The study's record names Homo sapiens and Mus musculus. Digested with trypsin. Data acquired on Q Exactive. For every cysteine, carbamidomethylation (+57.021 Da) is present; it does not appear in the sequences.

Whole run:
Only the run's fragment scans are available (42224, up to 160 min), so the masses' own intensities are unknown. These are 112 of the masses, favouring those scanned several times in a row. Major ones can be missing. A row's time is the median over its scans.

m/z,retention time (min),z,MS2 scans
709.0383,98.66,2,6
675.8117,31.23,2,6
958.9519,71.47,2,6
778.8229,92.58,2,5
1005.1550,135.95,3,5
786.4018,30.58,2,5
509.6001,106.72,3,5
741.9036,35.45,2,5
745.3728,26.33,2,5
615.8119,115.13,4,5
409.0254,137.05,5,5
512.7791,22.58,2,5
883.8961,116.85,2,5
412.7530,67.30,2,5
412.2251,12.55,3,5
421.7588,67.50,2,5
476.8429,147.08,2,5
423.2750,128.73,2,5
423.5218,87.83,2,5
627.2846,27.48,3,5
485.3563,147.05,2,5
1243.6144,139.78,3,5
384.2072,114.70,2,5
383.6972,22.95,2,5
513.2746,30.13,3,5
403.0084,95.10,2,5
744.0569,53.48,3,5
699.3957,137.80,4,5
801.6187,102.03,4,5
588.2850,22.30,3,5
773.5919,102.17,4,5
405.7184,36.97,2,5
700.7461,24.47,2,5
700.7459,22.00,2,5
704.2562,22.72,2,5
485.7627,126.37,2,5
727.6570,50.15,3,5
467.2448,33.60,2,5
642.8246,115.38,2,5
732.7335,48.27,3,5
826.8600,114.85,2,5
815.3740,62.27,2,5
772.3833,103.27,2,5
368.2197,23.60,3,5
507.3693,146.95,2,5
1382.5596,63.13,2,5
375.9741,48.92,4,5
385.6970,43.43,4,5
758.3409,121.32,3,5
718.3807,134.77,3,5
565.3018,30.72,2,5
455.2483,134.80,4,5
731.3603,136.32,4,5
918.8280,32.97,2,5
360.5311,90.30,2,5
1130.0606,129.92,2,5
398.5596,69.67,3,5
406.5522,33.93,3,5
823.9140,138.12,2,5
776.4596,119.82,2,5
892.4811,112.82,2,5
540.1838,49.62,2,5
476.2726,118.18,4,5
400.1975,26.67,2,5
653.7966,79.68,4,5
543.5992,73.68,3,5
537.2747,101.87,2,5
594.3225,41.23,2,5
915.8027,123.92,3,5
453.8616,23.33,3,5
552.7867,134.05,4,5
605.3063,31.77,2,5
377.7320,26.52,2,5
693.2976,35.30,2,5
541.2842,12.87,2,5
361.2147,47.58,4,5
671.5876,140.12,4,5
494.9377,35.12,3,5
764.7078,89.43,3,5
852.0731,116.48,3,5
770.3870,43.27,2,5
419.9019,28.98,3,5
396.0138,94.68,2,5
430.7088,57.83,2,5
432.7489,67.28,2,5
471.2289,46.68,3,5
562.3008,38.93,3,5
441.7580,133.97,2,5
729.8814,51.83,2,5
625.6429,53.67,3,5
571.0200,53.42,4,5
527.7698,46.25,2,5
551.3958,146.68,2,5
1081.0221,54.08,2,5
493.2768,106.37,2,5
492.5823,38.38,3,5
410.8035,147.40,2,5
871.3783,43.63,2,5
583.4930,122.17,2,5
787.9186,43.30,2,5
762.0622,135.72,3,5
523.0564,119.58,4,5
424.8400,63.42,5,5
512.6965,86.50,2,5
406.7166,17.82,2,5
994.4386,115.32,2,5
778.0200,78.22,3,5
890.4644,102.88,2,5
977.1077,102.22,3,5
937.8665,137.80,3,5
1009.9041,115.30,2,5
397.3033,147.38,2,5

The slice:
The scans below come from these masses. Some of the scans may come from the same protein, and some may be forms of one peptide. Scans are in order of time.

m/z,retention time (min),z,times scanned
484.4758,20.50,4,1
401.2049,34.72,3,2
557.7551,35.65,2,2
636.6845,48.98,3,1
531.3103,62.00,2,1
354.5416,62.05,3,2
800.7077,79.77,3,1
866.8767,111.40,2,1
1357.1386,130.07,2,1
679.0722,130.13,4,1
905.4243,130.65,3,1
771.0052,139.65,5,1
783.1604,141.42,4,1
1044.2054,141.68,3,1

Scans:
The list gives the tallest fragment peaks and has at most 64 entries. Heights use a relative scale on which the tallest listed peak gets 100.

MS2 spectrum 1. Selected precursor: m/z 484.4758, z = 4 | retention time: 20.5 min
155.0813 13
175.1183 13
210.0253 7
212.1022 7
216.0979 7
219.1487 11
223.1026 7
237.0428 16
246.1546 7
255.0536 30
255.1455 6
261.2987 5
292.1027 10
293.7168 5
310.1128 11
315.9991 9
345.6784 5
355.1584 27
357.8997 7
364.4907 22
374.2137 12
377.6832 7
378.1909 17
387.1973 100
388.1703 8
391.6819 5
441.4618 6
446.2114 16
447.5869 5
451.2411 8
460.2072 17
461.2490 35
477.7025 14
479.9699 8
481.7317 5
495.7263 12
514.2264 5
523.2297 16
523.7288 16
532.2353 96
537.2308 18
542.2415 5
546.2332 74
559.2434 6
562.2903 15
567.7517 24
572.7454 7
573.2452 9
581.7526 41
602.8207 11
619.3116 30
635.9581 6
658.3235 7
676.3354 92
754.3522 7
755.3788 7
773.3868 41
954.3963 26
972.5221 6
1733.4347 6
Likeliest peptide: GDHSSREQGHAPGGTSQAR
Chance of being right: 99%
Source protein: Insulin-like growth factor 2 mRNA-binding protein 2 (IGF2BP2, Q9Y6M1)
Labelled peaks: 175.1183 is y1 | 246.1546 is y2 | 374.2137 is y3 | 461.2490 is y4 | 562.2903 is y5 | 619.3116 is y6 | 676.3354 is y7 | 773.3868 is y8 | 387.1973 is y8^2+ | 441.4618 is y17^4+ | 310.1128 is b3 | 954.3963 is b9 | 477.7025 is b9^2+ | 546.2332 is b10^2+ | 364.4907 is b10^3+ | 581.7526 is b11^2+ | 388.1703 is b11^3+ | 658.3235 is y7-H2O | 755.3788 is y8-H2O | 378.1909 is y8-H2O^2+ | 292.1027 is b3-H2O | 537.2308 is b10-H2O^2+ | 572.7454 is b11-H2O^2+ | 479.9699 is p-H2O^4+ | 155.0813 is int PG | 212.1022 is int PGG | 216.0979 is int SQ | 573.2452 is b11-H2O^2+ isotope

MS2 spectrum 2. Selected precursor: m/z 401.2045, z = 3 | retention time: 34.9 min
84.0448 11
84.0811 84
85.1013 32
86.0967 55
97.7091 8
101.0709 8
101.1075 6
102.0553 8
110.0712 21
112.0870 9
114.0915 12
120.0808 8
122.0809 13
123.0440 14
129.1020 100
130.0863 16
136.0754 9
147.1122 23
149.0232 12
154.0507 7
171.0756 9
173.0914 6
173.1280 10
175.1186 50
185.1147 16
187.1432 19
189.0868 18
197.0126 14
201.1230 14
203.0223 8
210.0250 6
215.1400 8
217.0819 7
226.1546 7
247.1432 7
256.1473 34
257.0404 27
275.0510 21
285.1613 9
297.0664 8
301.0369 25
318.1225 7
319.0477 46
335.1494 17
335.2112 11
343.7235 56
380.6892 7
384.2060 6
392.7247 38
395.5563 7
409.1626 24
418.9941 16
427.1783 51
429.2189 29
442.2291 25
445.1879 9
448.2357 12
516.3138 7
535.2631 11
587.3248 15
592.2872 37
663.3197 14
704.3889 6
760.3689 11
Likeliest peptide: SEKPPAGSICR
Chance of being right: 99%
Source protein: Ribosomal RNA processing protein 1 homolog A (RRP1, P56182)
Labelled peaks: 175.1186 is y1 | 335.1494 is y2 | 448.2357 is y3 | 535.2631 is y4 | 592.2872 is y5 | 663.3197 is y6 | 760.3689 is y7 | 380.6892 is y7^2+ | 429.2189 is y8^2+ | 217.0819 is b2 | 173.0914 is b3^2+ | 442.2291 is b4 | 318.1225 is y2-NH3 | 189.0868 is a2 | 84.0448 is Imm-E-H2O | 84.0811 is Imm-K-NH3 | 86.0967 is Imm-L/I | 101.1075 is Imm-K | 102.0553 is Imm-E | 112.0870 is Imm-R-NH3

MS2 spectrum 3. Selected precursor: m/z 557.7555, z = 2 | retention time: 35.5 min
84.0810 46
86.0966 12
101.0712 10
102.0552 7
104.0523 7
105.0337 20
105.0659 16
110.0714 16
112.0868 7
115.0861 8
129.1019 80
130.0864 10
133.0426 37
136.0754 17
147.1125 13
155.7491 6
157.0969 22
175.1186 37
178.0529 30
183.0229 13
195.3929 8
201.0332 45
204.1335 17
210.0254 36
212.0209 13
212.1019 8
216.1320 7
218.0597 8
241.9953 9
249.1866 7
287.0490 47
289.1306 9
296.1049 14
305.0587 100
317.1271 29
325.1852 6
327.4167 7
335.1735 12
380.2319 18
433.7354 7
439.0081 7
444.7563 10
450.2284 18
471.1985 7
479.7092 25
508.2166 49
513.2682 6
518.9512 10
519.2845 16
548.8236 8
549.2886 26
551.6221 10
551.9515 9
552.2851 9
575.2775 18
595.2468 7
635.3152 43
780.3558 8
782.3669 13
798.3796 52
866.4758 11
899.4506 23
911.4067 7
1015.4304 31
Likeliest peptide: VGCYGDKMGK
Chance of being right: 99%
Source protein: Versican core protein (VCAN, P13611)
Labelled peaks: 147.1125 is y1 | 204.1335 is y2 | 335.1735 is y3 | 635.3152 is y6 | 798.3796 is y7 | 479.7092 is y8^2+ | 1015.4304 is y9 | 508.2166 is y9^2+ | 157.0969 is b2 | 317.1271 is b3 | 130.0864 is y1-NH3 | 471.1985 is y8-NH3^2+ | 129.1019 is a2 | 289.1306 is a3 | 84.0810 is Imm-K-NH3 | 104.0523 is Imm-M | 133.0426 is Imm-C(cam) | 136.0754 is Imm-Y

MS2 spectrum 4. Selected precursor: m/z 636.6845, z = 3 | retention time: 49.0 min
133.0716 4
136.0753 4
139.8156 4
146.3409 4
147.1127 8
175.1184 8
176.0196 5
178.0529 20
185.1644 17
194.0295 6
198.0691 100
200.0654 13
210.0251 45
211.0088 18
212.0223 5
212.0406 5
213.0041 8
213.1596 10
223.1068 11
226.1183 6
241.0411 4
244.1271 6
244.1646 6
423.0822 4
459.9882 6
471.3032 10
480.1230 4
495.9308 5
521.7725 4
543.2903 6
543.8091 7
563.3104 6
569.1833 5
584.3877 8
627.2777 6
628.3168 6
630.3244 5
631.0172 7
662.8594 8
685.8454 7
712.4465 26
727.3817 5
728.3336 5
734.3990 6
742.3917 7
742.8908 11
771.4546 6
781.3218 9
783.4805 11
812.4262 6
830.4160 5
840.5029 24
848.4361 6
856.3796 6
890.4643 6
Likeliest peptide: VIDKGAGGGGAGQGAGALARPK
Chance of being right: 90%
Source protein: Chromobox protein homolog 6 (CBX6, O95503)
Labelled peaks: 147.1127 is y1 | 244.1646 is y2 | 471.3032 is y4 | 584.3877 is y5 | 712.4465 is y7 | 783.4805 is y8 | 840.5029 is y9 | 662.8594 is y16^2+ | 213.1596 is b2 | 812.4262 is b10 | 185.1644 is a2

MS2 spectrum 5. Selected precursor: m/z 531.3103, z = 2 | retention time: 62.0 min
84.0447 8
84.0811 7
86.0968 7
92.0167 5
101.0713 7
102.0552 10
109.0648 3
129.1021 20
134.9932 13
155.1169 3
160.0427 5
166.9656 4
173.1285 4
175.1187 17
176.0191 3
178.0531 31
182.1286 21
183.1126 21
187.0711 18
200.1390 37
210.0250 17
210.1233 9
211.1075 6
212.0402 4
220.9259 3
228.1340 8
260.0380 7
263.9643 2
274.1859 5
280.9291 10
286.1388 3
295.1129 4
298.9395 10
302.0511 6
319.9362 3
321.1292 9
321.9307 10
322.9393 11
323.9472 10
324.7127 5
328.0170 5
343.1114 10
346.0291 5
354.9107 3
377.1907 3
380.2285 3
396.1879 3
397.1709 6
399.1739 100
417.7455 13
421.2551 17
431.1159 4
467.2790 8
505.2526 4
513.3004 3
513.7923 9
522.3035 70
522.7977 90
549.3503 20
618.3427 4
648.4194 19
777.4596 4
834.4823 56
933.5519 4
Likeliest peptide: QVGEVKFVR
Chance of being right: 99%
Source protein: Splicing regulatory glutamine/lysine-rich protein 1 (SREK1, Q8WXA9)
Labelled peaks: 175.1187 is y1 | 274.1859 is y2 | 421.2551 is y3 | 549.3503 is y4 | 648.4194 is y5 | 324.7127 is y5^2+ | 777.4596 is y6 | 834.4823 is y7 | 417.7455 is y7^2+ | 933.5519 is y8 | 467.2790 is y8^2+ | 228.1340 is b2 | 380.2285 is y6-H2O^2+ | 210.1233 is b2-H2O | 211.1075 is b2-NH3 | 396.1879 is b4-H2O | 397.1709 is b4-NH3 | 101.0713 is a1 | 200.1390 is a2 | 522.3035 is p-H2O^2+ | 522.7977 is p-NH3^2+ | 187.0711 is int GE | 286.1388 is int VGE | 84.0447 is Imm-E-H2O | 84.0811 is Imm-K-NH3 | 102.0552 is Imm-E

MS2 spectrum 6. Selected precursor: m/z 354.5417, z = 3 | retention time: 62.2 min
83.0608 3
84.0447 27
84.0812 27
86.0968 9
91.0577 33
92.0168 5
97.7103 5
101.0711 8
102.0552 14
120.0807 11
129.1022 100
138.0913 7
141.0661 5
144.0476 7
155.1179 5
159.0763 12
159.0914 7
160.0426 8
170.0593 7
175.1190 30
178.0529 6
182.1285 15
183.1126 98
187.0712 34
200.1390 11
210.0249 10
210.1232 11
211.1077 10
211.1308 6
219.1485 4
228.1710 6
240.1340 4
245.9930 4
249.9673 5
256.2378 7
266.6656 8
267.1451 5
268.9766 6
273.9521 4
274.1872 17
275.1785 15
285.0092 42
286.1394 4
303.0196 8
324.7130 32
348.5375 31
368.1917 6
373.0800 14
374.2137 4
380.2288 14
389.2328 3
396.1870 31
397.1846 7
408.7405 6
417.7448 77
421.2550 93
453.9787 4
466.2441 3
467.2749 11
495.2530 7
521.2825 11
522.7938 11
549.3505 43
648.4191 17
Same neutral mass as scan 5, at another charge and at about the same time. The peaks in common include that scan's y1, y2, y3, y4, y5, y5^2+, y7^2+ and y8^2+.
Likeliest peptide: QVGEVKFVR
Chance of being right: 99%
Source protein: Splicing regulatory glutamine/lysine-rich protein 1 (SREK1, Q8WXA9)
Labelled peaks: 175.1190 is y1 | 274.1872 is y2 | 421.2550 is y3 | 211.1308 is y3^2+ | 549.3505 is y4 | 275.1785 is y4^2+ | 648.4191 is y5 | 324.7130 is y5^2+ | 389.2328 is y6^2+ | 417.7448 is y7^2+ | 467.2749 is y8^2+ | 266.6656 is y4-NH3^2+ | 380.2288 is y6-H2O^2+ | 408.7405 is y7-H2O^2+ | 210.1232 is b2-H2O | 211.1077 is b2-NH3 | 267.1451 is b3-H2O | 396.1870 is b4-H2O | 495.2530 is b5-H2O | 101.0711 is a1 | 200.1390 is a2 | 348.5375 is p-H2O^3+ | 159.0763 is int GE-CO | 187.0712 is int GE | 228.1710 is int VK | 286.1394 is int VGE | 84.0447 is Imm-E-H2O | 84.0812 is Imm-K-NH3 | 102.0552 is Imm-E | 120.0807 is Imm-F

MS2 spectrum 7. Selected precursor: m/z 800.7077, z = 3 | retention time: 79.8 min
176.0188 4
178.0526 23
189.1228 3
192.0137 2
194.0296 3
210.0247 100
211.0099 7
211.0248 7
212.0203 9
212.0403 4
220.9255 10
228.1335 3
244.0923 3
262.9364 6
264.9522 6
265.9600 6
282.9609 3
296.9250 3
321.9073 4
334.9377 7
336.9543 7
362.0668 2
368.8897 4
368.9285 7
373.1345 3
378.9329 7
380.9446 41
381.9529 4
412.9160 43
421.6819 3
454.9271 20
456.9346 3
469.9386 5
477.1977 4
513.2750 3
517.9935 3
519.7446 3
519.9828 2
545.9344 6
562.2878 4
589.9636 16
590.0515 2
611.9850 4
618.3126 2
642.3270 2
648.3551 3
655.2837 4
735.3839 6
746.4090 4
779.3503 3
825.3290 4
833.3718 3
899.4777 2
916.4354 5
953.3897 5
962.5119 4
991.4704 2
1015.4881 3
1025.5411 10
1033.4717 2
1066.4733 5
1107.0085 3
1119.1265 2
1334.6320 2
Likeliest peptide: IQHN[+0.9840]GNCQLNEENLSTKTEAV
Chance of being right: 70%
Other contenders: IQHNGN[+0.9840]CQLNEENLSTKTEAV, probability 15%
The site of the modification is ambiguous.
Source protein: Splicing regulatory glutamine/lysine-rich protein 1 (SREK1, Q8WXA9)
Labelled peaks (first sequence): 189.1228 is y2 | 648.3551 is y6 | 735.3839 is y7 | 962.5119 is y9 | 1334.6320 is y12 | 825.3290 is b7 | 953.3897 is b8 | 477.1977 is b8^2+ | 1066.4733 is b9 | 655.2837 is b11^2+ | 833.3718 is b14^2+ | 916.4354 is y16-H2O^2+ | 1033.4717 is b18-NH3^2+

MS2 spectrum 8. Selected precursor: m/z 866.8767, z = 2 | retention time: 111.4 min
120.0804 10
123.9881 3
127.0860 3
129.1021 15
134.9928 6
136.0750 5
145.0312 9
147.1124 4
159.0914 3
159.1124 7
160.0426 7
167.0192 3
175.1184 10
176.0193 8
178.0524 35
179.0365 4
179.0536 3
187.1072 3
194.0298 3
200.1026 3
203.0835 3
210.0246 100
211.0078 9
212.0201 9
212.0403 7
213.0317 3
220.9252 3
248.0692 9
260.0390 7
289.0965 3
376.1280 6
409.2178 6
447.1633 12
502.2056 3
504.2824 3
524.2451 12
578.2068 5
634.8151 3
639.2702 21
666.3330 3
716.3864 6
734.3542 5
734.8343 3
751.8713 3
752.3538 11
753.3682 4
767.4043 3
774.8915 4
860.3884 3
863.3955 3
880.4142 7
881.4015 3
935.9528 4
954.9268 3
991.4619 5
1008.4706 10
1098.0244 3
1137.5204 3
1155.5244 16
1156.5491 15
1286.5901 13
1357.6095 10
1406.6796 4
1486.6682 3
Likeliest peptide: SCQAMFQQIN[+0.9840]DSFR
Chance of being right: 99%
Source protein: Enhancer of mRNA-decapping protein 4 (EDC4, Q6P2E9)
Labelled peaks: 175.1184 is y1 | 409.2178 is y3 | 524.2451 is y4 | 639.2702 is y5 | 752.3538 is y6 | 880.4142 is y7 | 1008.4706 is y8 | 1286.5901 is y10 | 1357.6095 is y11 | 248.0692 is b2 | 376.1280 is b3 | 447.1633 is b4 | 578.2068 is b5 | 1137.5204 is y9-H2O | 734.8343 is y12-NH3^2+ | 120.0804 is Imm-F

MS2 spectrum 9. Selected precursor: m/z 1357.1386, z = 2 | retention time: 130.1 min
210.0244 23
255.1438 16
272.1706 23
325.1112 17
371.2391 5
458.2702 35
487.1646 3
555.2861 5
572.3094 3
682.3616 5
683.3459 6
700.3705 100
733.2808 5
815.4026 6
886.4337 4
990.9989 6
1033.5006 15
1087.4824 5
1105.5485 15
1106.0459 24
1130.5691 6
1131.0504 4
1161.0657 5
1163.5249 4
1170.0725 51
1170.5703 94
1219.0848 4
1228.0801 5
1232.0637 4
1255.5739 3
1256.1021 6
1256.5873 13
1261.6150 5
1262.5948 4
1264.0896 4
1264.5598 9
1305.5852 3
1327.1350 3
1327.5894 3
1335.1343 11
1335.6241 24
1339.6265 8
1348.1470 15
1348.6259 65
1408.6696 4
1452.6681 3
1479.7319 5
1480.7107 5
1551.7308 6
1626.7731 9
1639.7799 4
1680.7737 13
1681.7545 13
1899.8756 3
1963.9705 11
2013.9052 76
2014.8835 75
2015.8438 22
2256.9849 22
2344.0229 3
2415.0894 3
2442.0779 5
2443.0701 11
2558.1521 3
Likeliest peptide: MAGDETQPTRFAFVEFADQNSVPR
Chance of being right: 99%
Source protein: Splicing regulatory glutamine/lysine-rich protein 1 (SREK1, Q8WXA9)
Labelled peaks: 272.1706 is y2 | 371.2391 is y3 | 458.2702 is y4 | 572.3094 is y5 | 700.3705 is y6 | 815.4026 is y7 | 886.4337 is y8 | 1033.5006 is y9 | 1261.6150 is y11 | 1408.6696 is y12 | 1479.7319 is y13 | 1626.7731 is y14 | 990.9989 is y17^2+ | 1105.5485 is y19^2+ | 1170.0725 is y20^2+ | 1256.1021 is y22^2+ | 733.2808 is b7 | 1087.4824 is b10 | 1305.5852 is b12 | 1452.6681 is b13 | 1551.7308 is b14 | 1680.7737 is b15 | 2013.9052 is b18 | 2442.0779 is b22 | 255.1438 is y2-NH3 | 555.2861 is y5-NH3 | 682.3616 is y6-H2O | 683.3459 is y6-NH3 | 1963.9705 is y17-NH3 | 1161.0657 is y20-H2O^2+ | 1219.0848 is y21-NH3^2+ | 1348.1470 is p-H2O^2+ | 1348.6259 is p-NH3^2+ | 1106.0459 is y19^2+ isotope | 1170.5703 is y20^2+ isotope | 2443.0701 is b22 isotope

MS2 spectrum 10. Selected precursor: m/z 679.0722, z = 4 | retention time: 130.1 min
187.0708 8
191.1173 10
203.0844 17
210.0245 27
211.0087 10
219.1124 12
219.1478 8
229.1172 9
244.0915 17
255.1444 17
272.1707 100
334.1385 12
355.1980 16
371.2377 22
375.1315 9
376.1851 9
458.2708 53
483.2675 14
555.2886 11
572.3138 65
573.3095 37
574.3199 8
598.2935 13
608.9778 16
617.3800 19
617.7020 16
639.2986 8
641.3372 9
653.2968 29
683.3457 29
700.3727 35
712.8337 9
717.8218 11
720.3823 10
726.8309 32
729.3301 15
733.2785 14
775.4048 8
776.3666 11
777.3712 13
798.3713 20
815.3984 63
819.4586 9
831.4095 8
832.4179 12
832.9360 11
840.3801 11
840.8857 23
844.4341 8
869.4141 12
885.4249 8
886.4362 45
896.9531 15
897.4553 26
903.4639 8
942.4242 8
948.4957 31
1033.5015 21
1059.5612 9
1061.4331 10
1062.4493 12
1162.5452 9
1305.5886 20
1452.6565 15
The same neutral mass as scan 9, in a different charge state and at about the same time. Recurring here: scan 9's y2, y3, y4, y5, y6, y7, y8 and y9.
Likeliest peptide: MAGDETQPTRFAFVEFADQNSVPR
Chance of being right: 99%
Source protein: Splicing regulatory glutamine/lysine-rich protein 1 (SREK1, Q8WXA9)
Labelled peaks: 272.1707 is y2 | 371.2377 is y3 | 458.2708 is y4 | 572.3138 is y5 | 700.3727 is y6 | 815.3984 is y7 | 886.4362 is y8 | 1033.5015 is y9 | 1162.5452 is y10 | 203.0844 is b2 | 375.1315 is b4 | 733.2785 is b7 | 1305.5886 is b12 | 653.2968 is b12^2+ | 1452.6565 is b13 | 726.8309 is b13^2+ | 776.3666 is b14^2+ | 840.8857 is b15^2+ | 255.1444 is y2-NH3 | 555.2886 is y5-NH3 | 683.3457 is y6-NH3 | 798.3713 is y7-NH3 | 869.4141 is y8-NH3 | 717.8218 is b13-H2O^2+ | 187.0708 is int AD | 191.1173 is int FA-CO | 219.1124 is int FA | 229.1172 is int VE | 244.0915 is int DQ | 334.1385 is int FAD | 376.1851 is int FVE | 483.2675 is int QPTR | 573.3095 is int PTRFA | 720.3823 is int PTRFAF

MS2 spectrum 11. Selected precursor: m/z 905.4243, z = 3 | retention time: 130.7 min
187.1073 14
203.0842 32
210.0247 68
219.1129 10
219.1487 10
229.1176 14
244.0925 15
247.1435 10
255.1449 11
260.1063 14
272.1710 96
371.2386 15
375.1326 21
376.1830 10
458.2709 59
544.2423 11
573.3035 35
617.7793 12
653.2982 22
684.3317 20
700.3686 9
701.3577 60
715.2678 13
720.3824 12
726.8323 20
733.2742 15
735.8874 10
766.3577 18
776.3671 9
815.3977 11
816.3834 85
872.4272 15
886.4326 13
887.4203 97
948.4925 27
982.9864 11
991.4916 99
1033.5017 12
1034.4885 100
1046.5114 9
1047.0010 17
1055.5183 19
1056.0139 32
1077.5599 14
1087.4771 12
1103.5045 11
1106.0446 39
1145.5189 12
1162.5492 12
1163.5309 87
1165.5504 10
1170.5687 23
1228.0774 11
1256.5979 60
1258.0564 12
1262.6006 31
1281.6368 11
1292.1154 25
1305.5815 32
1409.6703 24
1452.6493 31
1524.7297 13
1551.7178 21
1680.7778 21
Relative to scan 9, this peptide measures about 0.99 Da heavier. Shared peaks include scan 9's b10, b12, b13, b14, b15, y2, y3 and y4. Moved by the same mass: scan 9's y5 to 573.3035, y6 to 701.3577, y7 to 816.3834, y8 to 887.4203, y9 to 1034.4885.
Likeliest peptide: MAGDETQPTRFAFVEFADQN[+0.9840]SVPR
Chance of being right: 99%
Source protein: Splicing regulatory glutamine/lysine-rich protein 1 (SREK1, Q8WXA9)
Labelled peaks: 272.1710 is y2 | 371.2386 is y3 | 458.2709 is y4 | 573.3035 is y5 | 701.3577 is y6 | 816.3834 is y7 | 887.4203 is y8 | 1034.4885 is y9 | 1163.5309 is y10 | 1262.6006 is y11 | 1409.6703 is y12 | 991.4916 is y17^2+ | 1055.5183 is y18^2+ | 1106.0446 is y19^2+ | 1170.5687 is y20^2+ | 1228.0774 is y21^2+ | 1256.5979 is y22^2+ | 1292.1154 is y23^2+ | 203.0842 is b2 | 260.1063 is b3 | 375.1326 is b4 | 733.2742 is b7 | 1087.4771 is b10 | 544.2423 is b10^2+ | 617.7793 is b11^2+ | 1305.5815 is b12 | 653.2982 is b12^2+ | 1452.6493 is b13 | 726.8323 is b13^2+ | 1551.7178 is b14 | 776.3671 is b14^2+ | 1680.7778 is b15 | 255.1449 is y2-NH3 | 684.3317 is y6-NH3 | 1145.5189 is y10-H2O | 982.9864 is y17-NH3^2+ | 1046.5114 is y18-H2O^2+ | 1047.0010 is y18-NH3^2+ | 715.2678 is b7-H2O | 187.1073 is int SV | 219.1129 is int FA | 219.1487 is int FV-CO | 229.1176 is int VE | 244.0925 is int DQ | 247.1435 is int FV | 376.1830 is int FVE | 720.3824 is int PTRFAF | 1056.0139 is y18^2+ isotope

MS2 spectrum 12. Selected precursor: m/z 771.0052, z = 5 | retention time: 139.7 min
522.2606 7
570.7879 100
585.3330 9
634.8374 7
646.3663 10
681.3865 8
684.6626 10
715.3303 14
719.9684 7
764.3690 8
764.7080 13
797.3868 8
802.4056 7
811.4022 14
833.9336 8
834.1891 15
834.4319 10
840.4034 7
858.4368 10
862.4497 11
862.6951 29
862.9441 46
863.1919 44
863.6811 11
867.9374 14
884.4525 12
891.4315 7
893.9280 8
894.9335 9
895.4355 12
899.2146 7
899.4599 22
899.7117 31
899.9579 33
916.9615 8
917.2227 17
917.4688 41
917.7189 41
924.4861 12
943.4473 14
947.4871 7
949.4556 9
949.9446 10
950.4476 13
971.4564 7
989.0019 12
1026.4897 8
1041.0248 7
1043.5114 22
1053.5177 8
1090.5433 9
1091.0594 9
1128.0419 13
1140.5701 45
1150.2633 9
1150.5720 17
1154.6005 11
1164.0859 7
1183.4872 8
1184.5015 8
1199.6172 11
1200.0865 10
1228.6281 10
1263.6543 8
Likeliest peptide: ALAFN[+0.9840]GVMFGDRPLKINHSNNAIVKPPEMTPQAAAK at M+2
Chance of being right: 35%
Other contenders: ALAFNGVMFGDRPLKINHSNN[+0.9840]AIVKPPEMTPQAAAK at M+2, probability 10%; ALAFNGVMFGDRPLKIN[+0.9840]HSNNAIVKPPEMTPQAAAK at M+2, probability 5%; ALAFNGVMFGDRPLKINHSN[+0.9840]NAIVKPPEMTPQAAAK at M+2, probability 5%
Source protein: Splicing regulatory glutamine/lysine-rich protein 1 (SREK1, Q8WXA9), if the peptide is right
Labelled peaks (first sequence): 585.3330 is y6 | 1043.5114 is y10 | 522.2606 is y10^2+ | 1140.5701 is y11 | 570.7879 is y11^2+ | 634.8374 is y12^2+ | 1026.4897 is y10-NH3

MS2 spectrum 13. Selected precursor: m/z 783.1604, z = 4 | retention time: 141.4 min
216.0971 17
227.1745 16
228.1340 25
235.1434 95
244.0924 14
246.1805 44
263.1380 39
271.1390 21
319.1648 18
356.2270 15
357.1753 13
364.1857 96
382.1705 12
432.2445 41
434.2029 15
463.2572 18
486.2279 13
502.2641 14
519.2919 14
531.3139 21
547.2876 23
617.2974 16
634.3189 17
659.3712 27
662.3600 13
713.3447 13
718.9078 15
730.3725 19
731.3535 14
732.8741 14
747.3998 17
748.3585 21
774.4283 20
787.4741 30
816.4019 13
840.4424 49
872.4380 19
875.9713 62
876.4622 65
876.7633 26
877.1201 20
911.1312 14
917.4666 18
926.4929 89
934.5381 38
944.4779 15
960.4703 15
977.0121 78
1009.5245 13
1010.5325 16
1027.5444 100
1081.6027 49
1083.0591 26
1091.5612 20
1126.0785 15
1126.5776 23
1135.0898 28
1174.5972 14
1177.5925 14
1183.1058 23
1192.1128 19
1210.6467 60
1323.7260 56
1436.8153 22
Likeliest peptide: TVYVGNLNSQTTTADQLLEFFKQVGEVK
Chance of being right: 99%
Source protein: Splicing regulatory glutamine/lysine-rich protein 1 (SREK1, Q8WXA9)
Labelled peaks: 246.1805 is y2 | 432.2445 is y4 | 531.3139 is y5 | 659.3712 is y6 | 787.4741 is y7 | 934.5381 is y8 | 1081.6027 is y9 | 1210.6467 is y10 | 1323.7260 is y11 | 662.3600 is y11^2+ | 1436.8153 is y12 | 718.9078 is y12^2+ | 840.4424 is y14^2+ | 875.9713 is y15^2+ | 926.4929 is y16^2+ | 977.0121 is y17^2+ | 1027.5444 is y18^2+ | 1091.5612 is y19^2+ | 1135.0898 is y20^2+ | 1192.1128 is y21^2+ | 364.1857 is b3 | 463.2572 is b4 | 634.3189 is b6 | 747.3998 is b7 | 1177.5925 is b11 | 774.4283 is y13-NH3^2+ | 1083.0591 is y19-NH3^2+ | 1126.0785 is y20-H2O^2+ | 1126.5776 is y20-NH3^2+ | 1183.1058 is y21-H2O^2+ | 502.2641 is b5-H2O | 617.2974 is b6-NH3 | 730.3725 is b7-NH3 | 216.0971 is int SQ | 227.1745 is int LL | 228.1340 is int NL | 235.1434 is int VY-CO | 244.0924 is int DQ | 263.1380 is int VY | 271.1390 is int VGN | 356.2270 is int KQV | 357.1753 is int DQL | 434.2029 is int YVGN

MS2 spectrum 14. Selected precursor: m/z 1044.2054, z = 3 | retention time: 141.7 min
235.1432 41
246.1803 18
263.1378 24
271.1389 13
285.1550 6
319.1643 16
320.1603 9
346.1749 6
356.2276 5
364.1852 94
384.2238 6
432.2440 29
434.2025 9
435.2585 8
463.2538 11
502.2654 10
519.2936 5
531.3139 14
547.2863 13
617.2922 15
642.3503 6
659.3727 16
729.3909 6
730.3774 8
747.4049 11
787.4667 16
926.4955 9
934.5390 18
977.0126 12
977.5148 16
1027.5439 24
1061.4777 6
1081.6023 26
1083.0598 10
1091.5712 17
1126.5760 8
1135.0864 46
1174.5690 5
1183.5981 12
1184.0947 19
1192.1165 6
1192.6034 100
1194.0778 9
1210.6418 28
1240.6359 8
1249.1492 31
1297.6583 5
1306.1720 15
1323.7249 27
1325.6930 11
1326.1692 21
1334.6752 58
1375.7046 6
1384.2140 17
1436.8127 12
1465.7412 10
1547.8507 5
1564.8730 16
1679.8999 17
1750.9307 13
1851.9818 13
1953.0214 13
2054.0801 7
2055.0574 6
Compared with scan 13, this peptide measures about 0.98 Da heavier. Recurring here: that scan's y10, y11, y12, y16^2+, y17^2+, y18^2+, y19^2+ and y20^2+. Shifted by that mass, divided by the ion's charge: scan 13's y21^2+ to 1192.6034.
Likeliest peptide: TVYVGNLN[+0.9840]SQTTTADQLLEFFKQVGEVK
Chance of being right: 99%
Source protein: Splicing regulatory glutamine/lysine-rich protein 1 (SREK1, Q8WXA9)
Labelled peaks: 246.1803 is y2 | 432.2440 is y4 | 531.3139 is y5 | 659.3727 is y6 | 787.4667 is y7 | 934.5390 is y8 | 1081.6023 is y9 | 1210.6418 is y10 | 1323.7249 is y11 | 1436.8127 is y12 | 1564.8730 is y13 | 1679.8999 is y14 | 1750.9307 is y15 | 1851.9818 is y16 | 926.4955 is y16^2+ | 1953.0214 is y17 | 977.0126 is y17^2+ | 2054.0801 is y18 | 1027.5439 is y18^2+ | 1091.5712 is y19^2+ | 1135.0864 is y20^2+ | 1192.6034 is y21^2+ | 1249.1492 is y22^2+ | 1306.1720 is y23^2+ | 1334.6752 is y24^2+ | 1384.2140 is y25^2+ | 1465.7412 is y26^2+ | 364.1852 is b3 | 463.2538 is b4 | 747.4049 is b7 | 642.3503 is y6-NH3 | 1547.8507 is y13-NH3 | 1083.0598 is y19-NH3^2+ | 1126.5760 is y20-NH3^2+ | 1183.5981 is y21-H2O^2+ | 1184.0947 is y21-NH3^2+ | 1240.6359 is y22-NH3^2+ | 1297.6583 is y23-NH3^2+ | 1326.1692 is y24-NH3^2+ | 1375.7046 is y25-NH3^2+ | 346.1749 is b3-H2O | 502.2654 is b5-H2O | 617.2922 is b6-NH3 | 729.3909 is b7-H2O | 730.3774 is b7-NH3 | 435.2585 is a4 | 235.1432 is int VY-CO | 263.1378 is int VY | 271.1389 is int VGN | 285.1550 is int GNL | 320.1603 is int YVG | 356.2276 is int KQV | 384.2238 is int VGNL | 434.2025 is int YVGN | 977.5148 is y17^2+ isotope

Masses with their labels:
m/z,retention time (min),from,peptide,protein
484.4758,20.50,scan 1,GDHSSREQGHAPGGTSQAR,IGF2BP2
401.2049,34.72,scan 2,SEKPPAGSICR,RRP1
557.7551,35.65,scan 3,VGCYGDKMGK,VCAN
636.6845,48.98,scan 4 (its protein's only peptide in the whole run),VIDKGAGGGGAGQGAGALARPK,CBX6 (rests on one peptide)
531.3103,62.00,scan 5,QVGEVKFVR,SREK1
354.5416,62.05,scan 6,QVGEVKFVR,SREK1
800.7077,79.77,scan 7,IQHN[+0.9840]GNCQLNEENLSTKTEAV (site uncertain),SREK1
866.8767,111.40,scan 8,SCQAMFQQIN[+0.9840]DSFR,EDC4
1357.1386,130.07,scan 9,MAGDETQPTRFAFVEFADQNSVPR,SREK1
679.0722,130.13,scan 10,MAGDETQPTRFAFVEFADQNSVPR,SREK1
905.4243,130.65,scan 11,MAGDETQPTRFAFVEFADQN[+0.9840]SVPR,SREK1
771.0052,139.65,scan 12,ALAFN[+0.9840]GVMFGDRPLKINHSNNAIVKPPEMTPQAAAK at M+2 (only a guess),"SREK1, if the peptide is right"
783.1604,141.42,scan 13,TVYVGNLNSQTTTADQLLEFFKQVGEVK,SREK1
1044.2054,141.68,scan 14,TVYVGNLN[+0.9840]SQTTTADQLLEFFKQVGEVK,SREK1

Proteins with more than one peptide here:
- Scans 5, 6, 7, 9, 10, 11, 13 and 14: 4 peptides of Splicing regulatory glutamine/lysine-rich protein 1 (SREK1, Q8WXA9). These scans cover residues 67-121 and 488-508 of its 508 residues. Scan 12 may belong here too.